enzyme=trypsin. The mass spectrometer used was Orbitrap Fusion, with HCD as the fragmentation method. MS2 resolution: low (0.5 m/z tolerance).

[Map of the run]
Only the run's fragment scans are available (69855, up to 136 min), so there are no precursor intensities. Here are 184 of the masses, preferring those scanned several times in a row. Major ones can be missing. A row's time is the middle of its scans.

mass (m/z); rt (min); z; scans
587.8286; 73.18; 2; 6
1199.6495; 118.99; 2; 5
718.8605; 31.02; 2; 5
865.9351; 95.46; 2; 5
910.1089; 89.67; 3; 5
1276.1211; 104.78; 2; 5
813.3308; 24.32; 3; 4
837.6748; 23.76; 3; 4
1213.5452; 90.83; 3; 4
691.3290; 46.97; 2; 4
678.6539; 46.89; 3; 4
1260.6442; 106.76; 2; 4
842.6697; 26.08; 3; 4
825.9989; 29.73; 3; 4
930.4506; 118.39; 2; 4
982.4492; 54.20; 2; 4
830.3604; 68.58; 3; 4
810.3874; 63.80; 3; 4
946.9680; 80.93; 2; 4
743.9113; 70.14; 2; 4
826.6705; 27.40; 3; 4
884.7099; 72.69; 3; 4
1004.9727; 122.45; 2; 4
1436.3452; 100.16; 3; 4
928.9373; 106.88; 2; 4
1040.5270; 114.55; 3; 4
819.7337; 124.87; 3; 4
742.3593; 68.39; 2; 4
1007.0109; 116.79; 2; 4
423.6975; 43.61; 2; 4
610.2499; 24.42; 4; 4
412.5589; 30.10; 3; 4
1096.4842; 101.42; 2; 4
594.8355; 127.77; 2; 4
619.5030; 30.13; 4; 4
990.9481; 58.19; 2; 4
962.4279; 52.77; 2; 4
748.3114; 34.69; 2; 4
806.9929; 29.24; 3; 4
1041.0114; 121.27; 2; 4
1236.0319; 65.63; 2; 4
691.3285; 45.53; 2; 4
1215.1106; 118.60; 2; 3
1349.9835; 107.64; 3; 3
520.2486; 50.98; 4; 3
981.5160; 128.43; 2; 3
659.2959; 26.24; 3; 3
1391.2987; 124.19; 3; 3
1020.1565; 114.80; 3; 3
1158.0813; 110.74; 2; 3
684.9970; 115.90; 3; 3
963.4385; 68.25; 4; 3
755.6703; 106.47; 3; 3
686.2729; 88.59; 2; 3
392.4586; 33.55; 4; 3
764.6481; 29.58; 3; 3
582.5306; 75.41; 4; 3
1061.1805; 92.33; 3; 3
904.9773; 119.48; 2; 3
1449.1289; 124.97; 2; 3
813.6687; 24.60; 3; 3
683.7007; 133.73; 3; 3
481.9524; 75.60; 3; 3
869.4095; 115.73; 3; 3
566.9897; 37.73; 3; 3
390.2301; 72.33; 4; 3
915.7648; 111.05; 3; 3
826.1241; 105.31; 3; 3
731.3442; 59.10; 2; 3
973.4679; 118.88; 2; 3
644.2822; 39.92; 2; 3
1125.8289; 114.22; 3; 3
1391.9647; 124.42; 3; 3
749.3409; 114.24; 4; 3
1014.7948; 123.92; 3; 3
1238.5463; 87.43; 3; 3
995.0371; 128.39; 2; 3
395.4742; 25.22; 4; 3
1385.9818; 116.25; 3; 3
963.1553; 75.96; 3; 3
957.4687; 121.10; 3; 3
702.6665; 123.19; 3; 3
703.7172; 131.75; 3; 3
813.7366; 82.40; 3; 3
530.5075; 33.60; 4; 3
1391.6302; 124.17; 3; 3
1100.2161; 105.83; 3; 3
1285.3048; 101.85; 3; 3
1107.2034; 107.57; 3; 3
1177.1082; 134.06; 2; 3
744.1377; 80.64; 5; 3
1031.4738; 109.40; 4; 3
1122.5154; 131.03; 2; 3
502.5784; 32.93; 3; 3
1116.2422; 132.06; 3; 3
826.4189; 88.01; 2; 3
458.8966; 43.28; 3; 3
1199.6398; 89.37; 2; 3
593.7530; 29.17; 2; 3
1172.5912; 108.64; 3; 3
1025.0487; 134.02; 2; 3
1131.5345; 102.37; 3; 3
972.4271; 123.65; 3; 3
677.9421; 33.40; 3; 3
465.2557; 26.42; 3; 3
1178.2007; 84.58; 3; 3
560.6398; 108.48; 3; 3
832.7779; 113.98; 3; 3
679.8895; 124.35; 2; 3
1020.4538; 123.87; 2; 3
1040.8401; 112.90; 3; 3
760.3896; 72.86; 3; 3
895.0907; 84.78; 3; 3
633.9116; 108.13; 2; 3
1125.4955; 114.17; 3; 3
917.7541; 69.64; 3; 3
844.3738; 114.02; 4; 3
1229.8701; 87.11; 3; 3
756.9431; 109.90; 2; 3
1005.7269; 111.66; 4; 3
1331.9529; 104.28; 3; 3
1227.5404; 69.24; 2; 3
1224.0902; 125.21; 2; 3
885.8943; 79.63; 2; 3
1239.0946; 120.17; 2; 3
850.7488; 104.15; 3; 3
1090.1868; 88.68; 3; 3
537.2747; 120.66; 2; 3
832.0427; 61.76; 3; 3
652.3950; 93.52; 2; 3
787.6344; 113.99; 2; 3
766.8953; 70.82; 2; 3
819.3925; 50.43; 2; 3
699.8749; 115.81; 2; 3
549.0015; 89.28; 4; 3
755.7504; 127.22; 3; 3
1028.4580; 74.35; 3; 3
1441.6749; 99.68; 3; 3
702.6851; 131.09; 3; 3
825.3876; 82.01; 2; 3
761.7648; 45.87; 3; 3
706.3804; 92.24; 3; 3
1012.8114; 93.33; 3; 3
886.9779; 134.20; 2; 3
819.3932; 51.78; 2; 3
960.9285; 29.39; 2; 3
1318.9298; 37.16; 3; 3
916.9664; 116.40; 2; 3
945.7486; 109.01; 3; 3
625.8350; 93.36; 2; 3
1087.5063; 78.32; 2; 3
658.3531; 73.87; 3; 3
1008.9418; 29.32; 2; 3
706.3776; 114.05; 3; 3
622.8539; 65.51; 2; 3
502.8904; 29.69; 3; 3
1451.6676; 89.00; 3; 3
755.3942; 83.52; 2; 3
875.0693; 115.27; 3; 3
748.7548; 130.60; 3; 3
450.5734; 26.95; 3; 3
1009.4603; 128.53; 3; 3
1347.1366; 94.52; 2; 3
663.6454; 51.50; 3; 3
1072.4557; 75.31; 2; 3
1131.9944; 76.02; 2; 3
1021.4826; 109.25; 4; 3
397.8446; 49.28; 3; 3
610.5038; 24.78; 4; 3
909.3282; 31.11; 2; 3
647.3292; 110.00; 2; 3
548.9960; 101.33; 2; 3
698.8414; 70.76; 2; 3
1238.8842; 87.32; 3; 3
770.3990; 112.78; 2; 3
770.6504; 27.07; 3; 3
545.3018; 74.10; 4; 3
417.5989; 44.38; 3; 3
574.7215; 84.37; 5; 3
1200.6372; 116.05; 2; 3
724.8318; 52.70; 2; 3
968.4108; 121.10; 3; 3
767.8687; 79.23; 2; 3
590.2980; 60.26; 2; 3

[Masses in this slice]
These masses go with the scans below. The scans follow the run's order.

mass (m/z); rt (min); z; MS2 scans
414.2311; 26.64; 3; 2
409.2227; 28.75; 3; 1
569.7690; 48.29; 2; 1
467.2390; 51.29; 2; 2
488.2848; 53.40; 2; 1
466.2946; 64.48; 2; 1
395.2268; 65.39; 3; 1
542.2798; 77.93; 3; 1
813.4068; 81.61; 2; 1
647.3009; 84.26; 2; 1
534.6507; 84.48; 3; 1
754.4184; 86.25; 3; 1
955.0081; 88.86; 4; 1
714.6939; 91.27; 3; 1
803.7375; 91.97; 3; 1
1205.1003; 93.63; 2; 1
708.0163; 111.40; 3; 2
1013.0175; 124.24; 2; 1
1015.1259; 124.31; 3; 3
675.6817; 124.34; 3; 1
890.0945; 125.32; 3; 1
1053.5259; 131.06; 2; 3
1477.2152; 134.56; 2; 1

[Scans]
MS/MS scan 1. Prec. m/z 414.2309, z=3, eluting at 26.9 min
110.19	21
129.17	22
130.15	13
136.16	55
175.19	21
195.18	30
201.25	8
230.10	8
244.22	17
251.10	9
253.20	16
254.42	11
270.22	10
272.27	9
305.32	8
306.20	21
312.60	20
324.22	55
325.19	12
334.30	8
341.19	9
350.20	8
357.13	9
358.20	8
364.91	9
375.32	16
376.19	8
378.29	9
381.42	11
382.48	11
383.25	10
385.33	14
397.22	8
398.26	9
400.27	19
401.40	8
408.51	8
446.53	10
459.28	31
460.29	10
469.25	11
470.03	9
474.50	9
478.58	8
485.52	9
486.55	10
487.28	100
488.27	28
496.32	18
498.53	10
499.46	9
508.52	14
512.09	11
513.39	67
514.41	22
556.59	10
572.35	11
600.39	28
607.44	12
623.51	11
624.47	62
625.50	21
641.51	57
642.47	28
What each peak is: 244.22 y2 +PK; 400.27 y3 +R; 513.39 y4 +I; 641.51 y5 +Q; 459.28 y7(2+) +YL; 195.18 b2 +HG; 324.22 b3 +E; 487.28 b4 +Y; 600.39 b5 +L; 364.91 b6(2+) +Q; 129.17 y1-H2O; 306.20 b3-H2O; 469.25 b4-H2O; 408.51 parent-H2O(3+); 110.19 H immonium; 136.16 Y immonium; 488.27 b4+i; 514.41 y4+i; 642.47 y5+i
Assignment: HGEYLQIRPK
Match probability: 99%

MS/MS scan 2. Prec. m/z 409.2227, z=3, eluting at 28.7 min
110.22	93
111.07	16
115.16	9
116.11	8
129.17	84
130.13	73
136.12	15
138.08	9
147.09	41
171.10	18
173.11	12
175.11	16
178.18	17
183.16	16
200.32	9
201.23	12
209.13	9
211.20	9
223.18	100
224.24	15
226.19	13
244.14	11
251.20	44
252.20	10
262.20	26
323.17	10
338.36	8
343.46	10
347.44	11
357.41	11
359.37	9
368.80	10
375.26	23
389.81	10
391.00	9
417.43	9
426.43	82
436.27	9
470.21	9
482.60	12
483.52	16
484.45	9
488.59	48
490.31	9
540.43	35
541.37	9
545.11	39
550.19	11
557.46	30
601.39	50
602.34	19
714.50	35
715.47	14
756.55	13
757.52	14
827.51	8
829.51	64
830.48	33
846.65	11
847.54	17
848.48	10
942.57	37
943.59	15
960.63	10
What each peak is: 147.09 y1 +K; 262.20 y2 +D; 375.26 y3 +L; 490.31 y4 +D; 488.59 y8(2+); 545.11 y9(2+) +I; 251.20 b2 +HI; 338.36 b3 +S; 226.19 b4(2+) +L; 368.80 b6(2+) +RE; 426.43 b7(2+) +D; 540.43 b9(2+) +LD; 129.17 y1-H2O; 244.14 y2-H2O; 417.43 b7-H2O(2+); 223.18 a2; 110.22 H immonium
Assignment: HISLREDLDK
Match probability: 99%

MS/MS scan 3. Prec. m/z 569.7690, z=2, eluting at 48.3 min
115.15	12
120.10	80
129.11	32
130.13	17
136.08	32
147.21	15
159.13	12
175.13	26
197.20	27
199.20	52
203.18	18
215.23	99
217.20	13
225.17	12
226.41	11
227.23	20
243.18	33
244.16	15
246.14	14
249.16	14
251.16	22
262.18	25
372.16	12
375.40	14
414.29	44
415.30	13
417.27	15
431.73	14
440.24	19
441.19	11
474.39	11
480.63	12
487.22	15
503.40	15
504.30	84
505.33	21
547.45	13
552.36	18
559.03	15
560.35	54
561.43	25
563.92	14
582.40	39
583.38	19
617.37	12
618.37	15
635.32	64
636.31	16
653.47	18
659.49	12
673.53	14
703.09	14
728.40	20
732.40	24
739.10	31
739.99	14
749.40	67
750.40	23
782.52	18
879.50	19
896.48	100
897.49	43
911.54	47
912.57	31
What each peak is: 175.13 y1 +R; 417.27 y3 +NQ; 504.30 y4 +S; 635.32 y5 +M; 749.40 y6 +N; 375.40 y6(2+); 896.48 y7 +F; 243.18 b2 +EI; 732.40 y6-NH3; 225.17 b2-H2O; 372.16 b3-H2O; 215.23 a2; 487.22 b4-NH3 or y4-NH3; 617.37 b5-H2O or y5-H2O; 618.37 b5-NH3 or y5-NH3; 560.35 parent-H2O(2+); 120.10 F immonium; 636.31 y5+i; 750.40 y6+i; 897.49 y7+i
Assignment: EIFNMSNQR
Match probability: 99%

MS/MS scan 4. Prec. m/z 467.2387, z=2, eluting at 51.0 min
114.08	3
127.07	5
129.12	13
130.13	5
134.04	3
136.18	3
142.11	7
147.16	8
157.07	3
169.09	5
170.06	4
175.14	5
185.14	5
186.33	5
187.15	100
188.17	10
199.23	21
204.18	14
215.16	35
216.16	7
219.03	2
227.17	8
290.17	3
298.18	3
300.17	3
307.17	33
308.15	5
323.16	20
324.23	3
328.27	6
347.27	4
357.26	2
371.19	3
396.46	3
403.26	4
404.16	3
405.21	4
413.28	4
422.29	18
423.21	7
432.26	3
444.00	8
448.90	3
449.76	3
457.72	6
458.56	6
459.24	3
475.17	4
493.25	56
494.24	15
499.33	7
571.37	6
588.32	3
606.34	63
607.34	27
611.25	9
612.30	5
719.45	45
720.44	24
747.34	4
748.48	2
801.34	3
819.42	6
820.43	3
What each peak is: 147.16 y1 +K; 204.18 y2 +G; 307.17 y3 +C; 422.29 y4 +D; 493.25 y5 +A; 606.34 y6 +I; 719.45 y7 +I; 215.16 b2 +DV; 328.27 b3 +I; 129.12 y1-H2O; 290.17 y3-NH3; 405.21 y4-NH3; 475.17 y5-H2O; 588.32 y6-H2O; 187.15 a2; 300.17 a3; 413.28 a4; 494.24 y5+i; 607.34 y6+i; 720.44 y7+i
Assignment: DVIIADCGK
Match probability: 90%

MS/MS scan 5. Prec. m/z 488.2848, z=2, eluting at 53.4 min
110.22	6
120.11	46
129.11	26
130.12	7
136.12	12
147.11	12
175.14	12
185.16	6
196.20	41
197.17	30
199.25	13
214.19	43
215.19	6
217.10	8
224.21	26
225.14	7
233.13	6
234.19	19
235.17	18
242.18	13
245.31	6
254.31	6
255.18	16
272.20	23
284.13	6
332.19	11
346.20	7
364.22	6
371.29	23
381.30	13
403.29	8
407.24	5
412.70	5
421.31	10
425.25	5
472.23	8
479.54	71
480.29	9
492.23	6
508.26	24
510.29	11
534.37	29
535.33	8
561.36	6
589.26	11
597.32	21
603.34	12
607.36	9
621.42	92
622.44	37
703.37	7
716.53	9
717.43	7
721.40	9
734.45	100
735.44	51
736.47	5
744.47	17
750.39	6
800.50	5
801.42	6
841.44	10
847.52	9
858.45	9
What each peak is: 175.14 y1 +R; 272.20 y2 +P; 371.29 y3 +V; 534.37 y4 +Y; 621.42 y5 +S; 734.45 y6 +I; 847.52 y7 +I; 242.18 b2 +QI; 801.42 b7; 255.18 y2-NH3; 603.34 y5-H2O; 224.21 b2-H2O; 425.25 b4-NH3; 214.19 a2; 479.54 parent-H2O(2+); 136.12 Y immonium; 535.33 y4+i; 622.44 y5+i; 735.44 y6+i
Assignment: QIISYVPR
Match probability: 99%

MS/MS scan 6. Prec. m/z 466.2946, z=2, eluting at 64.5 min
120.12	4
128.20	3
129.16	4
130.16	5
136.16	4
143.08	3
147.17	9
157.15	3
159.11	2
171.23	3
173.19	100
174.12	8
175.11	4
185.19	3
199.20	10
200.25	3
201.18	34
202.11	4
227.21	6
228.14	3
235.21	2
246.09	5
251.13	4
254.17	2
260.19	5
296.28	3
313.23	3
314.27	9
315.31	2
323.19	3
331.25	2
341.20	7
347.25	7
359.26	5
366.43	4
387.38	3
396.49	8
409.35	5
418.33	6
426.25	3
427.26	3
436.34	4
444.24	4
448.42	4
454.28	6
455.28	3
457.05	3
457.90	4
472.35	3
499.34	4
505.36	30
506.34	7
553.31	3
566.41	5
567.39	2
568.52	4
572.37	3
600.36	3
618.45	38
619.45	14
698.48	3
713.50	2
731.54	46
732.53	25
What each peak is: 147.17 y1 +K; 260.19 y2 +I; 347.25 y3 +S; 418.33 y4 +A; 505.36 y5 +S; 618.45 y6 +L; 731.54 y7 +L; 201.18 b2 +SL; 314.27 b3 +L; 129.16 y1-H2O; 130.16 y1-NH3; 713.50 y7-H2O; 296.28 b3-H2O; 409.35 b4-H2O; 173.19 a2; 506.34 y5+i; 619.45 y6+i; 732.53 y7+i
Assignment: SLLLSASIK
Match probability: 99%

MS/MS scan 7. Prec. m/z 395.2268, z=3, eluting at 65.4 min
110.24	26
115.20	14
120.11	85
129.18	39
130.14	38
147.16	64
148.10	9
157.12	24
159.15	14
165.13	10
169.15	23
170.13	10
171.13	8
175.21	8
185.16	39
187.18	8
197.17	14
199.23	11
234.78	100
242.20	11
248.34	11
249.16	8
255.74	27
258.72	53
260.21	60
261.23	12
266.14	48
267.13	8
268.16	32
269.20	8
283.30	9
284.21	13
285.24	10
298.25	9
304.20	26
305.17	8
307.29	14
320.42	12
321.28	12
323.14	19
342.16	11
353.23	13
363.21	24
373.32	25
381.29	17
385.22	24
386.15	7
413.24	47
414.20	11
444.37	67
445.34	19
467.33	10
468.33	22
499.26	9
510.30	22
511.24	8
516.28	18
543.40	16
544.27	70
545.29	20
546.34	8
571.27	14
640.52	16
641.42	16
What each peak is: 147.16 y1 +K; 260.21 y2 +L; 373.32 y3 +L; 187.18 y3(2+); 444.37 y4 +A; 543.40 y5 +V; 640.52 y6 +P; 266.14 b3 +AGH; 413.24 b4 +F; 544.27 b5 +M; 242.20 y2-H2O; 385.22 a4; 129.18 b2 or y1-H2O; 110.24 H immonium; 120.11 F immonium; 414.20 b4+i; 445.34 y4+i; 545.29 b5+i
Assignment: AGHFMPVALLK
Match probability: 99%

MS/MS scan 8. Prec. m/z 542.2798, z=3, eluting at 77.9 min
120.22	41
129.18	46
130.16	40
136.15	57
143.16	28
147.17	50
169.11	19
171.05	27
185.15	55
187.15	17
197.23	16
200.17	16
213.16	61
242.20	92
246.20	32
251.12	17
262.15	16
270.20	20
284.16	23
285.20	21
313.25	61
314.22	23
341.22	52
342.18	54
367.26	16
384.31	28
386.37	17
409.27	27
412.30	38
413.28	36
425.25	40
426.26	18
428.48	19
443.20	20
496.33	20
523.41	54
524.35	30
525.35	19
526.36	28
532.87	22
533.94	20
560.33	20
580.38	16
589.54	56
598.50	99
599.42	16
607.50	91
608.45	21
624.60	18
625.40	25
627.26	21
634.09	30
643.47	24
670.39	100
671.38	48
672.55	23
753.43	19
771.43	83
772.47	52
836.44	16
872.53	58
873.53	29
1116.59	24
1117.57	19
What each peak is: 147.17 y1 +K; 246.20 y2 +V; 409.27 y3 +Y; 523.41 y4 +N; 262.15 y4(2+); 670.39 y5 +F; 771.43 y6 +T; 386.37 y6(2+); 872.53 y7 +T; 1116.59 y9 +DE; 607.50 y10(2+) +P; 242.20 b3 +AGL; 341.22 b4 +V; 412.30 b5 +A; 753.43 b8 +PDE; 836.44 b9-H2O; 384.31 a5; 129.18 b2 or y1-H2O; 120.22 F immonium; 136.15 Y immonium; 671.38 y5+i; 772.47 y6+i; 873.53 y7+i; 1117.57 y9+i
Assignment: AGLVAPDETTFNYVK
Match probability: 99%

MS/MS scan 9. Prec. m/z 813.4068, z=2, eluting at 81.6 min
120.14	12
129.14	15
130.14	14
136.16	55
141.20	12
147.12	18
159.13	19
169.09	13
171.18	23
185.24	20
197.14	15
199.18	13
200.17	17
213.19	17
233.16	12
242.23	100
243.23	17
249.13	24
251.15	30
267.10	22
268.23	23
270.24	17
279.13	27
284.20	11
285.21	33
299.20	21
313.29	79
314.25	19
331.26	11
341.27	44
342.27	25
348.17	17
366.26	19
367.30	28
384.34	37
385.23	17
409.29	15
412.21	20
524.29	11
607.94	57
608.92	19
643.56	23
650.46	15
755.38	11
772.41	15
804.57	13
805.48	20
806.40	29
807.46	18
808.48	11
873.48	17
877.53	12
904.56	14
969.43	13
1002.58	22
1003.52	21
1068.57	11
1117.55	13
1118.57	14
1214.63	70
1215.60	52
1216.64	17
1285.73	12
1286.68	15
Against scan 8, this peptide measures about 0.98 Da heavier. Shared peaks include that scan's b3, b4, b5, y1, y3 and y10(2+).
What each peak is: 147.12 y1 +K; 409.29 y3 +YV; 524.29 y4 +N(+0.98); 772.41 y6 +TF; 873.48 y7 +T; 1002.58 y8 +E; 1117.55 y9 +D; 1214.63 y10 +P; 607.94 y10(2+); 1285.73 y11 +A; 643.56 y11(2+); 129.14 b2 +AG; 242.23 b3 +L; 341.27 b4 +V; 412.21 b5 +A; 755.38 y6-NH3; 313.29 a4; 384.34 a5; 804.57 parent-H2O(2+); 120.14 F immonium; 136.16 Y immonium; 1215.60 y10+i
Assignment: AGLVAPDETTFN(+0.98)YVK
Match probability: 99%

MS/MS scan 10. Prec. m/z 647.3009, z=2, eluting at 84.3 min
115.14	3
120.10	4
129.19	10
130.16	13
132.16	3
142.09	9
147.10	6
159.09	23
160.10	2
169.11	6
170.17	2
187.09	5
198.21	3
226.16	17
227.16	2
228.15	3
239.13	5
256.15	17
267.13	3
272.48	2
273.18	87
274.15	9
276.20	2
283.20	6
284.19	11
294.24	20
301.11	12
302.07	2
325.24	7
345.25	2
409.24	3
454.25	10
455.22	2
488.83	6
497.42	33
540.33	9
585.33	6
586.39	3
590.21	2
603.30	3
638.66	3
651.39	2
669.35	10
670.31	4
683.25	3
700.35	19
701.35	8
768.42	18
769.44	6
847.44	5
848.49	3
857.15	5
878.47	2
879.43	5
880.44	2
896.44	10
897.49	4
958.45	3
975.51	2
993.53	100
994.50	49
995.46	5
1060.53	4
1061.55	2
What each peak is: 147.10 y1 +K; 294.24 y2 +F; 409.24 y3 +D; 540.33 y4 +M; 669.35 y5 +E; 768.42 y6 +V; 896.44 y7 +Q; 993.53 y8 +P; 497.42 y8(2+); 301.11 b2 +NW; 129.19 y1-H2O; 130.16 y1-NH3; 276.20 y2-H2O; 651.39 y5-H2O; 878.47 y7-H2O; 879.43 y7-NH3; 975.51 y8-H2O; 283.20 b2-H2O; 284.19 b2-NH3; 273.18 a2; 120.10 F immonium; 159.09 W immonium; 670.31 y5+i; 769.44 y6+i; 880.44 y7-NH3+i; 897.49 y7+i; 994.50 y8+i
Assignment: NWPQVEMDFK
Match probability: 99%

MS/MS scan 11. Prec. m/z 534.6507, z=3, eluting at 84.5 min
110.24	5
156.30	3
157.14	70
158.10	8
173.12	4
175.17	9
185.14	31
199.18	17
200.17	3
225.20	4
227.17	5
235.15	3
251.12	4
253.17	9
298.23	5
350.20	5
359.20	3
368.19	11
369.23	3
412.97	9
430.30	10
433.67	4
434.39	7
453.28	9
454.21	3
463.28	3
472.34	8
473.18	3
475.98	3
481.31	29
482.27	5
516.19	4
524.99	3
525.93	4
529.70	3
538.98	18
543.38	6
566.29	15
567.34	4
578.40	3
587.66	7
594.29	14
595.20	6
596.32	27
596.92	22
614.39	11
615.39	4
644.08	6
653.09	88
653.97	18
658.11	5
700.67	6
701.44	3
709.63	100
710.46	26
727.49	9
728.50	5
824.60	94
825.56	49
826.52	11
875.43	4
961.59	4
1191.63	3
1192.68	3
What each peak is: 175.17 y1 +R; 359.20 y3 +AI; 430.30 y4 +A; 543.38 y5 +I; 614.39 y6 +A; 727.49 y7 +L; 824.60 y8 +P; 412.97 y8(2+); 961.59 y9 +H; 481.31 y9(2+); 538.98 y10(2+) +D; 1191.63 y11 +D; 596.32 y11(2+); 653.09 y12(2+) +I; 709.63 y13(2+) +I; 185.14 b2 +AI; 298.23 b3 +I; 875.43 b8; 658.11 b13(2+); 157.14 a2 or y1-H2O; 615.39 y6+i; 728.50 y7+i; 825.56 y8+i
Assignment: AIIIDDHPLAIAAIR
Match probability: 99%

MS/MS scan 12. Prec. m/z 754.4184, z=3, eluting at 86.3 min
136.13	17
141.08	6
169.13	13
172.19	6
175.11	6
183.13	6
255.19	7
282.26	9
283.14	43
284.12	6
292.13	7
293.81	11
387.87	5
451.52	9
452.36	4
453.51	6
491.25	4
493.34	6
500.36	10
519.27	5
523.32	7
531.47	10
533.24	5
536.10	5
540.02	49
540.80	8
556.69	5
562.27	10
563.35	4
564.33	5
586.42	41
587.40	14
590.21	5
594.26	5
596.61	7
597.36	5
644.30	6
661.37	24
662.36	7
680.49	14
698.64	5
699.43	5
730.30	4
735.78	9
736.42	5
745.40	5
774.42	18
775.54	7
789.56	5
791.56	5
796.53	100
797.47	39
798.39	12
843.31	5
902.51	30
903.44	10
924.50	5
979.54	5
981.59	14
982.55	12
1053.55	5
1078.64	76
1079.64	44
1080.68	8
What each peak is: 175.11 y1 +R; 586.42 y6; 293.81 y6(2+); 699.43 y7 +L; 796.53 y8 +P; 924.50 y9 +Q; 981.59 y10 +G; 1078.64 y11 +P; 540.02 y11(2+); 596.61 y12(2+) +L; 680.49 y14(2+) +PA; 562.27 b5; 661.37 b6 +V; 774.42 b7 +I; 902.51 b8 +Q; 500.36 b9(2+) +P; 644.30 b6-NH3; 1053.55 b10-NH3; 136.13 Y immonium; 563.35 b5+i; 587.40 y6+i; 662.36 b6+i; 775.54 b7+i; 797.47 y8+i; 903.44 b8+i; 1079.64 y11+i
Assignment: AAYQQVIQPALPGQPLPGASVR
Match probability: 99%

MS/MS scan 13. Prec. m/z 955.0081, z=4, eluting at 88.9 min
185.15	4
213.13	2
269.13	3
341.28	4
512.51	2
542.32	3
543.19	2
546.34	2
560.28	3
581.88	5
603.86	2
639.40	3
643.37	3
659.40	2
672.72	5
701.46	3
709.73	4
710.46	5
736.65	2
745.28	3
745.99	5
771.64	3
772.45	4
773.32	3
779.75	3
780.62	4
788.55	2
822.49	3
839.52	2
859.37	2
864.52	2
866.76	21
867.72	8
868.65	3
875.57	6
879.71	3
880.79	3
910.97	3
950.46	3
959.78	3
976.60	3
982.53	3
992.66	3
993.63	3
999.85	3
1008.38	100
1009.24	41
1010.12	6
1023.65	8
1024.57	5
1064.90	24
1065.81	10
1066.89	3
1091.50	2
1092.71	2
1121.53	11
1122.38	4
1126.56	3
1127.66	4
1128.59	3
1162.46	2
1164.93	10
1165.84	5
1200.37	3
What each peak is: 839.52 y7; 1023.65 y9 +PS; 866.76 y16(2+); 959.78 y18(2+) +SV; 1008.38 y19(2+) +P; 1064.90 y20(2+) +L; 1121.53 y21(2+) +L; 1164.93 y22(2+) +S; 1200.37 y23(2+) +A; 213.13 b2 +VI; 341.28 b3 +Q; 542.32 b5 +NS; 643.37 b6 +T; 772.45 b7 +E; 875.57 b8 +C; 976.60 b9 +T; 1091.50 b10 +D; 1162.46 b11 +A; 1127.66 b22(2+); 822.49 y7-NH3; 1024.57 y9+i
Assignment: VIQNSTECTDAQQASLLPSVPALKGEIPSPQLTRPK
Match probability: 90%

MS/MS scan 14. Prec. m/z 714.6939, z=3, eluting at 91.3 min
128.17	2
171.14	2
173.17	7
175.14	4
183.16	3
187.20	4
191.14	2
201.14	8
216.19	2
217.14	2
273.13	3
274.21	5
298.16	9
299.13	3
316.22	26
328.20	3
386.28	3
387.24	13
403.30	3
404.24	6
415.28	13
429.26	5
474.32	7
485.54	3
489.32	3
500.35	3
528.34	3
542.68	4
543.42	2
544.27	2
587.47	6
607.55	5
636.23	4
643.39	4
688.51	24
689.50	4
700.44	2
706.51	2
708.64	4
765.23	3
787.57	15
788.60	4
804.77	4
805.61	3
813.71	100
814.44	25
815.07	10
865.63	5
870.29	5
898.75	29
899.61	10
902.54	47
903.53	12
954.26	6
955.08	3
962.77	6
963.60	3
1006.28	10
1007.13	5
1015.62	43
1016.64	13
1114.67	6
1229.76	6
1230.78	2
What each peak is: 175.14 y1 +R; 700.44 y5; 485.54 y7(2+) +RL; 607.55 y9(2+) +ED; 708.64 y11(2+) +SD; 765.23 y12(2+) +L; 870.29 y14(2+) +IP; 898.75 y15(2+) +G; 962.77 y16(2+) +Q; 1006.28 y17(2+) +S; 404.24 b4; 814.44 b8; 587.47 b11(2+) +DED; 201.14 b2-H2O; 386.28 b4-H2O; 387.24 b4-NH3; 500.35 b5-NH3; 191.14 a2; 813.71 y13(2+) or y6
Assignment: MSQGIPLSDEDRLPWLER
Match probability: 99%

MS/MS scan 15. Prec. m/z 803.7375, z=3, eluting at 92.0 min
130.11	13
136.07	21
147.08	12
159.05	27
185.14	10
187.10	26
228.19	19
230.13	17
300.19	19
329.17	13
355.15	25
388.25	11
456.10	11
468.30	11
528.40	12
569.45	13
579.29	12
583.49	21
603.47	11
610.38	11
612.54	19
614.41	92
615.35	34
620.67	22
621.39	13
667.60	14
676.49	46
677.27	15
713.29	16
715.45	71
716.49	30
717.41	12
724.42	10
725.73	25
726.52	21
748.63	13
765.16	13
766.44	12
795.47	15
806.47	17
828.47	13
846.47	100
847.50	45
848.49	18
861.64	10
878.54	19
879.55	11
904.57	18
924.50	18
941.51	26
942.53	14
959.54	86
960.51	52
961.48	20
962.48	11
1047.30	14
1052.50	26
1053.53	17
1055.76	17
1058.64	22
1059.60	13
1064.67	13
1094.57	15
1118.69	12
What each peak is: 147.08 y1 +K; 388.25 y3 +QL; 614.41 y5 +PE; 715.45 y6 +T; 846.47 y7 +M; 959.54 y8 +L; 1058.64 y9 +V; 766.44 y13(2+); 1055.76 y18(2+); 187.10 b2 +DA; 300.19 b3 +L; 878.54 b8; 1094.57 b10 +TD; 612.54 b11(2+) +E; 676.49 b12(2+) +Q; 130.11 y1-NH3; 828.47 y7-H2O; 603.47 b11-H2O(2+); 159.05 a2; 615.35 y5+i; 716.49 y6+i; 847.50 y7+i; 879.55 b8+i; 960.51 y8+i; 1059.60 y9+i
Assignment: DALNN(+0.98)VHITDEQVLMTPEQLK
Match probability: 50%
Not ruled out: DALN(+0.98)NVHITDEQVLMTPEQLK, 35%
Positional isomers that this scan does not fully resolve.

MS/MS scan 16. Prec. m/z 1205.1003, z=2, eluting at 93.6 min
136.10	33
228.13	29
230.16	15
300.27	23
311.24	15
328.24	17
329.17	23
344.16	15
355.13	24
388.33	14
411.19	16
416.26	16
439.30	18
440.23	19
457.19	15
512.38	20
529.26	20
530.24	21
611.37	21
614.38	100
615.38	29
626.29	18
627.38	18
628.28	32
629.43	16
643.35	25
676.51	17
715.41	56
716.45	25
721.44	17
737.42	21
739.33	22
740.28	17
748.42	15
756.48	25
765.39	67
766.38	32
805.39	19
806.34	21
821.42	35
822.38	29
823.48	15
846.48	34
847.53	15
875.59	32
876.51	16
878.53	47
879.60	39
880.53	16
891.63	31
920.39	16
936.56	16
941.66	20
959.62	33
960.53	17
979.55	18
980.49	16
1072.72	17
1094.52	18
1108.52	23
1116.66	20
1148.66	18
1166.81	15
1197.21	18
What each peak is: 388.33 y3 +QLK; 614.38 y5 +PE; 715.41 y6 +T; 846.48 y7 +M; 959.62 y8 +L; 891.63 y15(2+); 300.27 b3 +DAL; 529.26 b5 +NN(+0.98); 628.28 b6 +V; 765.39 b7 +H; 878.53 b8 +I; 979.55 b9 +T; 1094.52 b10 +D; 676.51 b12(2+) +EQ; 611.37 b6-NH3; 748.42 b7-NH3; 737.42 a7; 615.38 y5+i; 629.43 b6+i; 716.45 y6+i; 766.38 b7+i; 847.53 y7+i; 960.53 y8+i
Assignment: DALNN(+0.98)VHITDEQVLMTPEQLK
Match probability: 55%
Not ruled out: DALN(+0.98)NVHITDEQVLMTPEQLK, 40%
Positional isomers that this scan does not fully resolve.

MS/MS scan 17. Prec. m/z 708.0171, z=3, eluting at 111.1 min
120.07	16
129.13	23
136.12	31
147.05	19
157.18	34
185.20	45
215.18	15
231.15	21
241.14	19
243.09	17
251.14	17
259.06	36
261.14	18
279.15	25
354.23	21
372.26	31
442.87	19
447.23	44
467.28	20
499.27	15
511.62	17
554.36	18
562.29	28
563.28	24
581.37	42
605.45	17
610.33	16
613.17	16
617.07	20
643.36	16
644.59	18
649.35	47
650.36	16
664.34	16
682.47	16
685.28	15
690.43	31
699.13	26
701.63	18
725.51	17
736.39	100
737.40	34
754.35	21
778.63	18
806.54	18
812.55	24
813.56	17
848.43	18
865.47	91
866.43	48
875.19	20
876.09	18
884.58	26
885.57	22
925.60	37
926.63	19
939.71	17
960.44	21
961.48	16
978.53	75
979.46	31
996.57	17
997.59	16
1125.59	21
What each peak is: 447.23 y4; 562.29 y5 +D; 649.35 y6 +S; 736.39 y7 +S; 865.47 y8 +E; 978.53 y9 +L; 1125.59 y10 +M(+15.99); 259.06 b2 +EE; 372.26 b3 +I; 884.58 b8; 499.27 b9(2+) +L; 157.18 y1-H2O; 848.43 y8-NH3; 241.14 b2-H2O; 354.23 b3-H2O; 467.28 b4-H2O; 682.47 b6-H2O; 231.15 a2; 650.36 y6+i; 866.43 y8+i; 979.46 y9+i
Assignment: EEILQSLALM(+15.99)LESSDGSQR
Match probability: 99%

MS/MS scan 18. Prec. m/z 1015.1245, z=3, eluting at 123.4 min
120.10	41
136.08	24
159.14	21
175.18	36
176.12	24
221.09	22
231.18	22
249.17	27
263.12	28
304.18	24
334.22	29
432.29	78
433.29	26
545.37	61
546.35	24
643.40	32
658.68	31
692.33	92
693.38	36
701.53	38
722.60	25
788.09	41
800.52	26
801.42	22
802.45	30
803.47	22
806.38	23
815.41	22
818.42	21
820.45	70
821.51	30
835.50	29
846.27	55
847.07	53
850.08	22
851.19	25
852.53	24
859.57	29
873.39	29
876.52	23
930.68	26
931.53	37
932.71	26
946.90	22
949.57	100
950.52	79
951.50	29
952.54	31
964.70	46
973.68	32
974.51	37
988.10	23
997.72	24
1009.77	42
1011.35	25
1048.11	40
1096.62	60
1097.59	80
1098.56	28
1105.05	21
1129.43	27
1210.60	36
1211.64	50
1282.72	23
What each peak is: 175.18 y1 +R; 304.18 y2 +E; 432.29 y3 +Q; 545.37 y4 +L; 692.33 y5 +F; 820.45 y6 +Q; 949.57 y7 +E; 1096.62 y8 +F; 1210.60 y9 +N; 249.17 b2 +FT; 818.42 b7; 658.68 b12(2+); 846.27 b15(2+) +IM[+15.9949]D; 802.45 y6-H2O; 231.18 b2-H2O; 221.09 a2; 334.22 a3; 788.09 y20(3+) or b14(2+); 120.10 F immonium; 433.29 y3+i; 546.35 y4+i; 693.38 y5+i; 821.51 y6+i
Assignment: FTLDCTHPVEDGIM[+15.9949]DAANFEQFLQER with an M+1 precursor
Match probability: 75%
Not ruled out: FTLDCTHPVEDGIM[+15.9949]DAAN[+0.9840]FEQFLQER, 10%
A deamidated peptide is hard to tell from a heavier isotope of the unmodified one.

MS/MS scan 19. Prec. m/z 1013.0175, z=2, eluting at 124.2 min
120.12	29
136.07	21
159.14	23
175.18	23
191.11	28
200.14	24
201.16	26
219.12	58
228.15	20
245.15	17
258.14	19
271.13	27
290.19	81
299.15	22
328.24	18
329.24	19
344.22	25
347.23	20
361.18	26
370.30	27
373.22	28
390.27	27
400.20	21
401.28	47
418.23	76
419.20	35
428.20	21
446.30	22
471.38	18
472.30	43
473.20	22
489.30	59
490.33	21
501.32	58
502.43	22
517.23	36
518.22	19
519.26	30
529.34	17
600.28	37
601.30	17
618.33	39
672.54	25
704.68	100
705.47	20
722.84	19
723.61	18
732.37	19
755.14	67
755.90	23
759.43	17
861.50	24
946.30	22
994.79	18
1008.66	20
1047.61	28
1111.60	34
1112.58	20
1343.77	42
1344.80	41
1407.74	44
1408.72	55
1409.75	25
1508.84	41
What each peak is: 175.18 y1 +R; 401.28 y3 +LI; 472.30 y4 +A; 732.37 y6 +M[+15.9949]L; 861.50 y7 +E; 1008.66 y8 +F; 1111.60 y9 +C; 1407.74 y12 +PAQ; 704.68 y12(2+); 1508.84 y13 +T; 755.14 y13(2+); 219.12 b2 +AF; 290.19 b3 +A; 361.18 b4 +A; 418.23 b5 +G; 517.23 b6 +V; 618.33 b7 +T; 271.13 y2-NH3; 201.16 b2-H2O; 344.22 b4-NH3; 400.20 b5-H2O; 600.28 b7-H2O; 191.11 a2; 390.27 a5; 489.30 a6; 120.12 F immonium; 601.30 b7-H2O+i; 1112.58 y9+i
Assignment: AFAAGVTPAQCFEM[+15.9949]LALIR
Match probability: 90%

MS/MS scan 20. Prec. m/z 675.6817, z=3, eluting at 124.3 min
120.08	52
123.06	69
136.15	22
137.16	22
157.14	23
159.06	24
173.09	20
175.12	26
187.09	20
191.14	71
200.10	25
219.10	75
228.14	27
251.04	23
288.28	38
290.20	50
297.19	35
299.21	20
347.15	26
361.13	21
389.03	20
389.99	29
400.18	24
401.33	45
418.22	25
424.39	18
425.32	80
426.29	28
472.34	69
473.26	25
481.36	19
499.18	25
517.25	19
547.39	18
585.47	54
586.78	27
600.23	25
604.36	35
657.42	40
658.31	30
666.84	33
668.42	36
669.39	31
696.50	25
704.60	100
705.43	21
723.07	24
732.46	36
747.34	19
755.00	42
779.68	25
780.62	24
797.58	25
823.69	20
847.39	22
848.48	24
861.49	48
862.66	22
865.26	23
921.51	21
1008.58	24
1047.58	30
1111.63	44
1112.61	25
The same neutral mass as scan 19, in a different charge state and at about the same time. Shared peaks include that scan's y3, y4, y6, y7, y8, y9, y12(2+) and y13(2+).
What each peak is: 175.12 y1 +R; 288.28 y2 +I; 401.33 y3 +L; 472.34 y4 +A; 585.47 y5 +L; 732.46 y6 +M[+15.9949]; 861.49 y7 +E; 1008.58 y8 +F; 1111.63 y9 +C; 704.60 y12(2+) +PAQ; 755.00 y13(2+) +T; 219.10 b2 +AF; 290.20 b3 +A; 361.13 b4 +A; 418.22 b5 +G; 517.25 b6 +V; 157.14 y1-H2O; 547.39 y9-H2O(2+); 400.18 b5-H2O; 191.14 a2; 120.08 F immonium; 473.26 y4+i; 862.66 y7+i; 1112.61 y9+i
Assignment: AFAAGVTPAQCFEM[+15.9949]LALIR
Match probability: 90%

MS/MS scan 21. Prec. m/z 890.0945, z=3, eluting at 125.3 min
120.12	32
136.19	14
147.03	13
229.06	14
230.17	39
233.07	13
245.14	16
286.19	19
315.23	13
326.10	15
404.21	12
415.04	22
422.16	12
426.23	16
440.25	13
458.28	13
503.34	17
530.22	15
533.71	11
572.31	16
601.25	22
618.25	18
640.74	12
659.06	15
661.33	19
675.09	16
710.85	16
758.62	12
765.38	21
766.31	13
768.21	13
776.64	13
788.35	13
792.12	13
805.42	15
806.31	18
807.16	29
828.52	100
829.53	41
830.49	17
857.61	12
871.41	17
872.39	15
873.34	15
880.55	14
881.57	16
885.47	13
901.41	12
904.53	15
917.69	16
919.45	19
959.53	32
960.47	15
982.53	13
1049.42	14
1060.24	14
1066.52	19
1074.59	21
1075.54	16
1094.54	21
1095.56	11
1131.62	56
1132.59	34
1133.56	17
What each peak is: 404.21 y3 +QTR; 503.34 y4 +V; 618.25 y5 +D; 828.52 y7 +PL; 959.53 y8 +M; 1074.59 y9 +D; 1131.62 y10 +G; 806.31 b8; 919.45 b9 +L; 1066.52 b10 +F; 458.28 b4-H2O; 901.41 b9-H2O; 788.35 b8-H2O or b15-H2O(2+); 120.12 F immonium; 829.53 y7+i; 960.47 y8+i; 1075.54 y9+i
Assignment: FEQADGGTLFLDEIGDMPLDVQTR with an M+1 precursor
Match probability: 90%

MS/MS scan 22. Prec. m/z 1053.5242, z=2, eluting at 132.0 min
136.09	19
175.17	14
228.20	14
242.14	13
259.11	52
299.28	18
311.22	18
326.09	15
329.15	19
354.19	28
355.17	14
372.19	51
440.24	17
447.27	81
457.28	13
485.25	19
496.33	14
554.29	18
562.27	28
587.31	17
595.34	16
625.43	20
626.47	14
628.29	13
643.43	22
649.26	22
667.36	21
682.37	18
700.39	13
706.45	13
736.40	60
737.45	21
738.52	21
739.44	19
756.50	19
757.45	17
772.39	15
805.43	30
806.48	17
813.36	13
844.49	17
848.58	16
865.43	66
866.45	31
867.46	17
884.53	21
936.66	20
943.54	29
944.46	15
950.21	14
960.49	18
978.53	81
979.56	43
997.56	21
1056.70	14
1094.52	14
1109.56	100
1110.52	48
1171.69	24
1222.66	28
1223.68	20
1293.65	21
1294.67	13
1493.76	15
Relative to scan 17, this peptide measures about 16.00 Da lighter. Shared peaks include scan 17's b3, b8, y4, y5, y6, y7, y8 and y9. Moved by the same mass: scan 17's y10 to 1109.56.
What each peak is: 175.17 y1 +R; 447.27 y4 +GSQ; 562.27 y5 +D; 649.26 y6 +S; 736.40 y7 +S; 865.43 y8 +E; 978.53 y9 +L; 1109.56 y10 +M; 1222.66 y11 +L; 1293.65 y12 +A; 1493.76 y14 +SL; 259.11 b2 +EE; 372.19 b3 +I; 485.25 b4 +L; 700.39 b6 +QS; 813.36 b7 +L; 884.53 b8 +A; 997.56 b9 +L; 960.49 y9-H2O; 354.19 b3-H2O; 595.34 b5-H2O; 682.37 b6-H2O; 457.28 a4; 737.45 y7+i; 866.45 y8+i; 979.56 y9+i; 1110.52 y10+i; 1294.67 y12+i
Assignment: EEILQSLALMLESSDGSQR
Match probability: 99%

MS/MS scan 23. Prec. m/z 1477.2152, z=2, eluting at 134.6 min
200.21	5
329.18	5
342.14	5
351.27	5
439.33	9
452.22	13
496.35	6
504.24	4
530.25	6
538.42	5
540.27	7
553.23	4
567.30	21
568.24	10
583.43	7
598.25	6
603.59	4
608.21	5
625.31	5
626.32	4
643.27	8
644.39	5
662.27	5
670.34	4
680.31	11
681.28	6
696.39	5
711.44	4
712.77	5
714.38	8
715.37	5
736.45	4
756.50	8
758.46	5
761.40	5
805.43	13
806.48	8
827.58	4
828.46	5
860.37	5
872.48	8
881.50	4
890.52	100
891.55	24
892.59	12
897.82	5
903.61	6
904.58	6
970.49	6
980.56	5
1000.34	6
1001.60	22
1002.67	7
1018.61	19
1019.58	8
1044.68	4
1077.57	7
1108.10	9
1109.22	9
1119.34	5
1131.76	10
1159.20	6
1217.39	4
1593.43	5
What each peak is: 351.27 y3 +CTK; 452.22 y4 +T; 567.30 y5 +D; 680.31 y6 +I; 890.52 y8 +PI; 1018.61 y9 +Q; 1131.76 y10 +L; 714.38 b6; 827.58 b7 +L; 662.27 y6-H2O; 872.48 y8-H2O; 1001.60 y9-NH3; 696.39 b6-H2O; 568.24 y5+i; 681.28 y6+i; 891.55 y8+i; 1002.67 y9-NH3+i; 1019.58 y9+i
Assignment: LLEETQLDM[+15.9949]NEFDNLLQPIIDTCTK with an M+1 precursor
Match probability: 90%

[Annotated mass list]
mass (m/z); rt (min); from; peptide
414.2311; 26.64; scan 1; HGEYLQIRPK
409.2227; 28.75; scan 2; HISLREDLDK
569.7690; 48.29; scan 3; EIFNMSNQR
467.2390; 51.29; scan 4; DVIIADCGK
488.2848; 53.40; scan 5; QIISYVPR
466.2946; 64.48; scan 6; SLLLSASIK
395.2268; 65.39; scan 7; AGHFMPVALLK
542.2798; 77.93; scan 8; AGLVAPDETTFNYVK
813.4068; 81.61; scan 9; AGLVAPDETTFN(+0.98)YVK
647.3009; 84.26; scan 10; NWPQVEMDFK
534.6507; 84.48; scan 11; AIIIDDHPLAIAAIR
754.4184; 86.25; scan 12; AAYQQVIQPALPGQPLPGASVR
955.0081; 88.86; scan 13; VIQNSTECTDAQQASLLPSVPALKGEIPSPQLTRPK
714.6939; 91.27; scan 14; MSQGIPLSDEDRLPWLER
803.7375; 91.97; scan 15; DALNN(+0.98)VHITDEQVLMTPEQLK (only a guess)
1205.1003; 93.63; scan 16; DALNN(+0.98)VHITDEQVLMTPEQLK (site uncertain)
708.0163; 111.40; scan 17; EEILQSLALM(+15.99)LESSDGSQR
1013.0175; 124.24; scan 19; AFAAGVTPAQCFEM[+15.9949]LALIR
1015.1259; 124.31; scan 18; FTLDCTHPVEDGIM[+15.9949]DAANFEQFLQER with an M+1 precursor (uncertain)
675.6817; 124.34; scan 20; AFAAGVTPAQCFEM[+15.9949]LALIR
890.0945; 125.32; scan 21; FEQADGGTLFLDEIGDMPLDVQTR with an M+1 precursor
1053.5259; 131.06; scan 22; EEILQSLALMLESSDGSQR
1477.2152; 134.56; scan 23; LLEETQLDM[+15.9949]NEFDNLLQPIIDTCTK with an M+1 precursor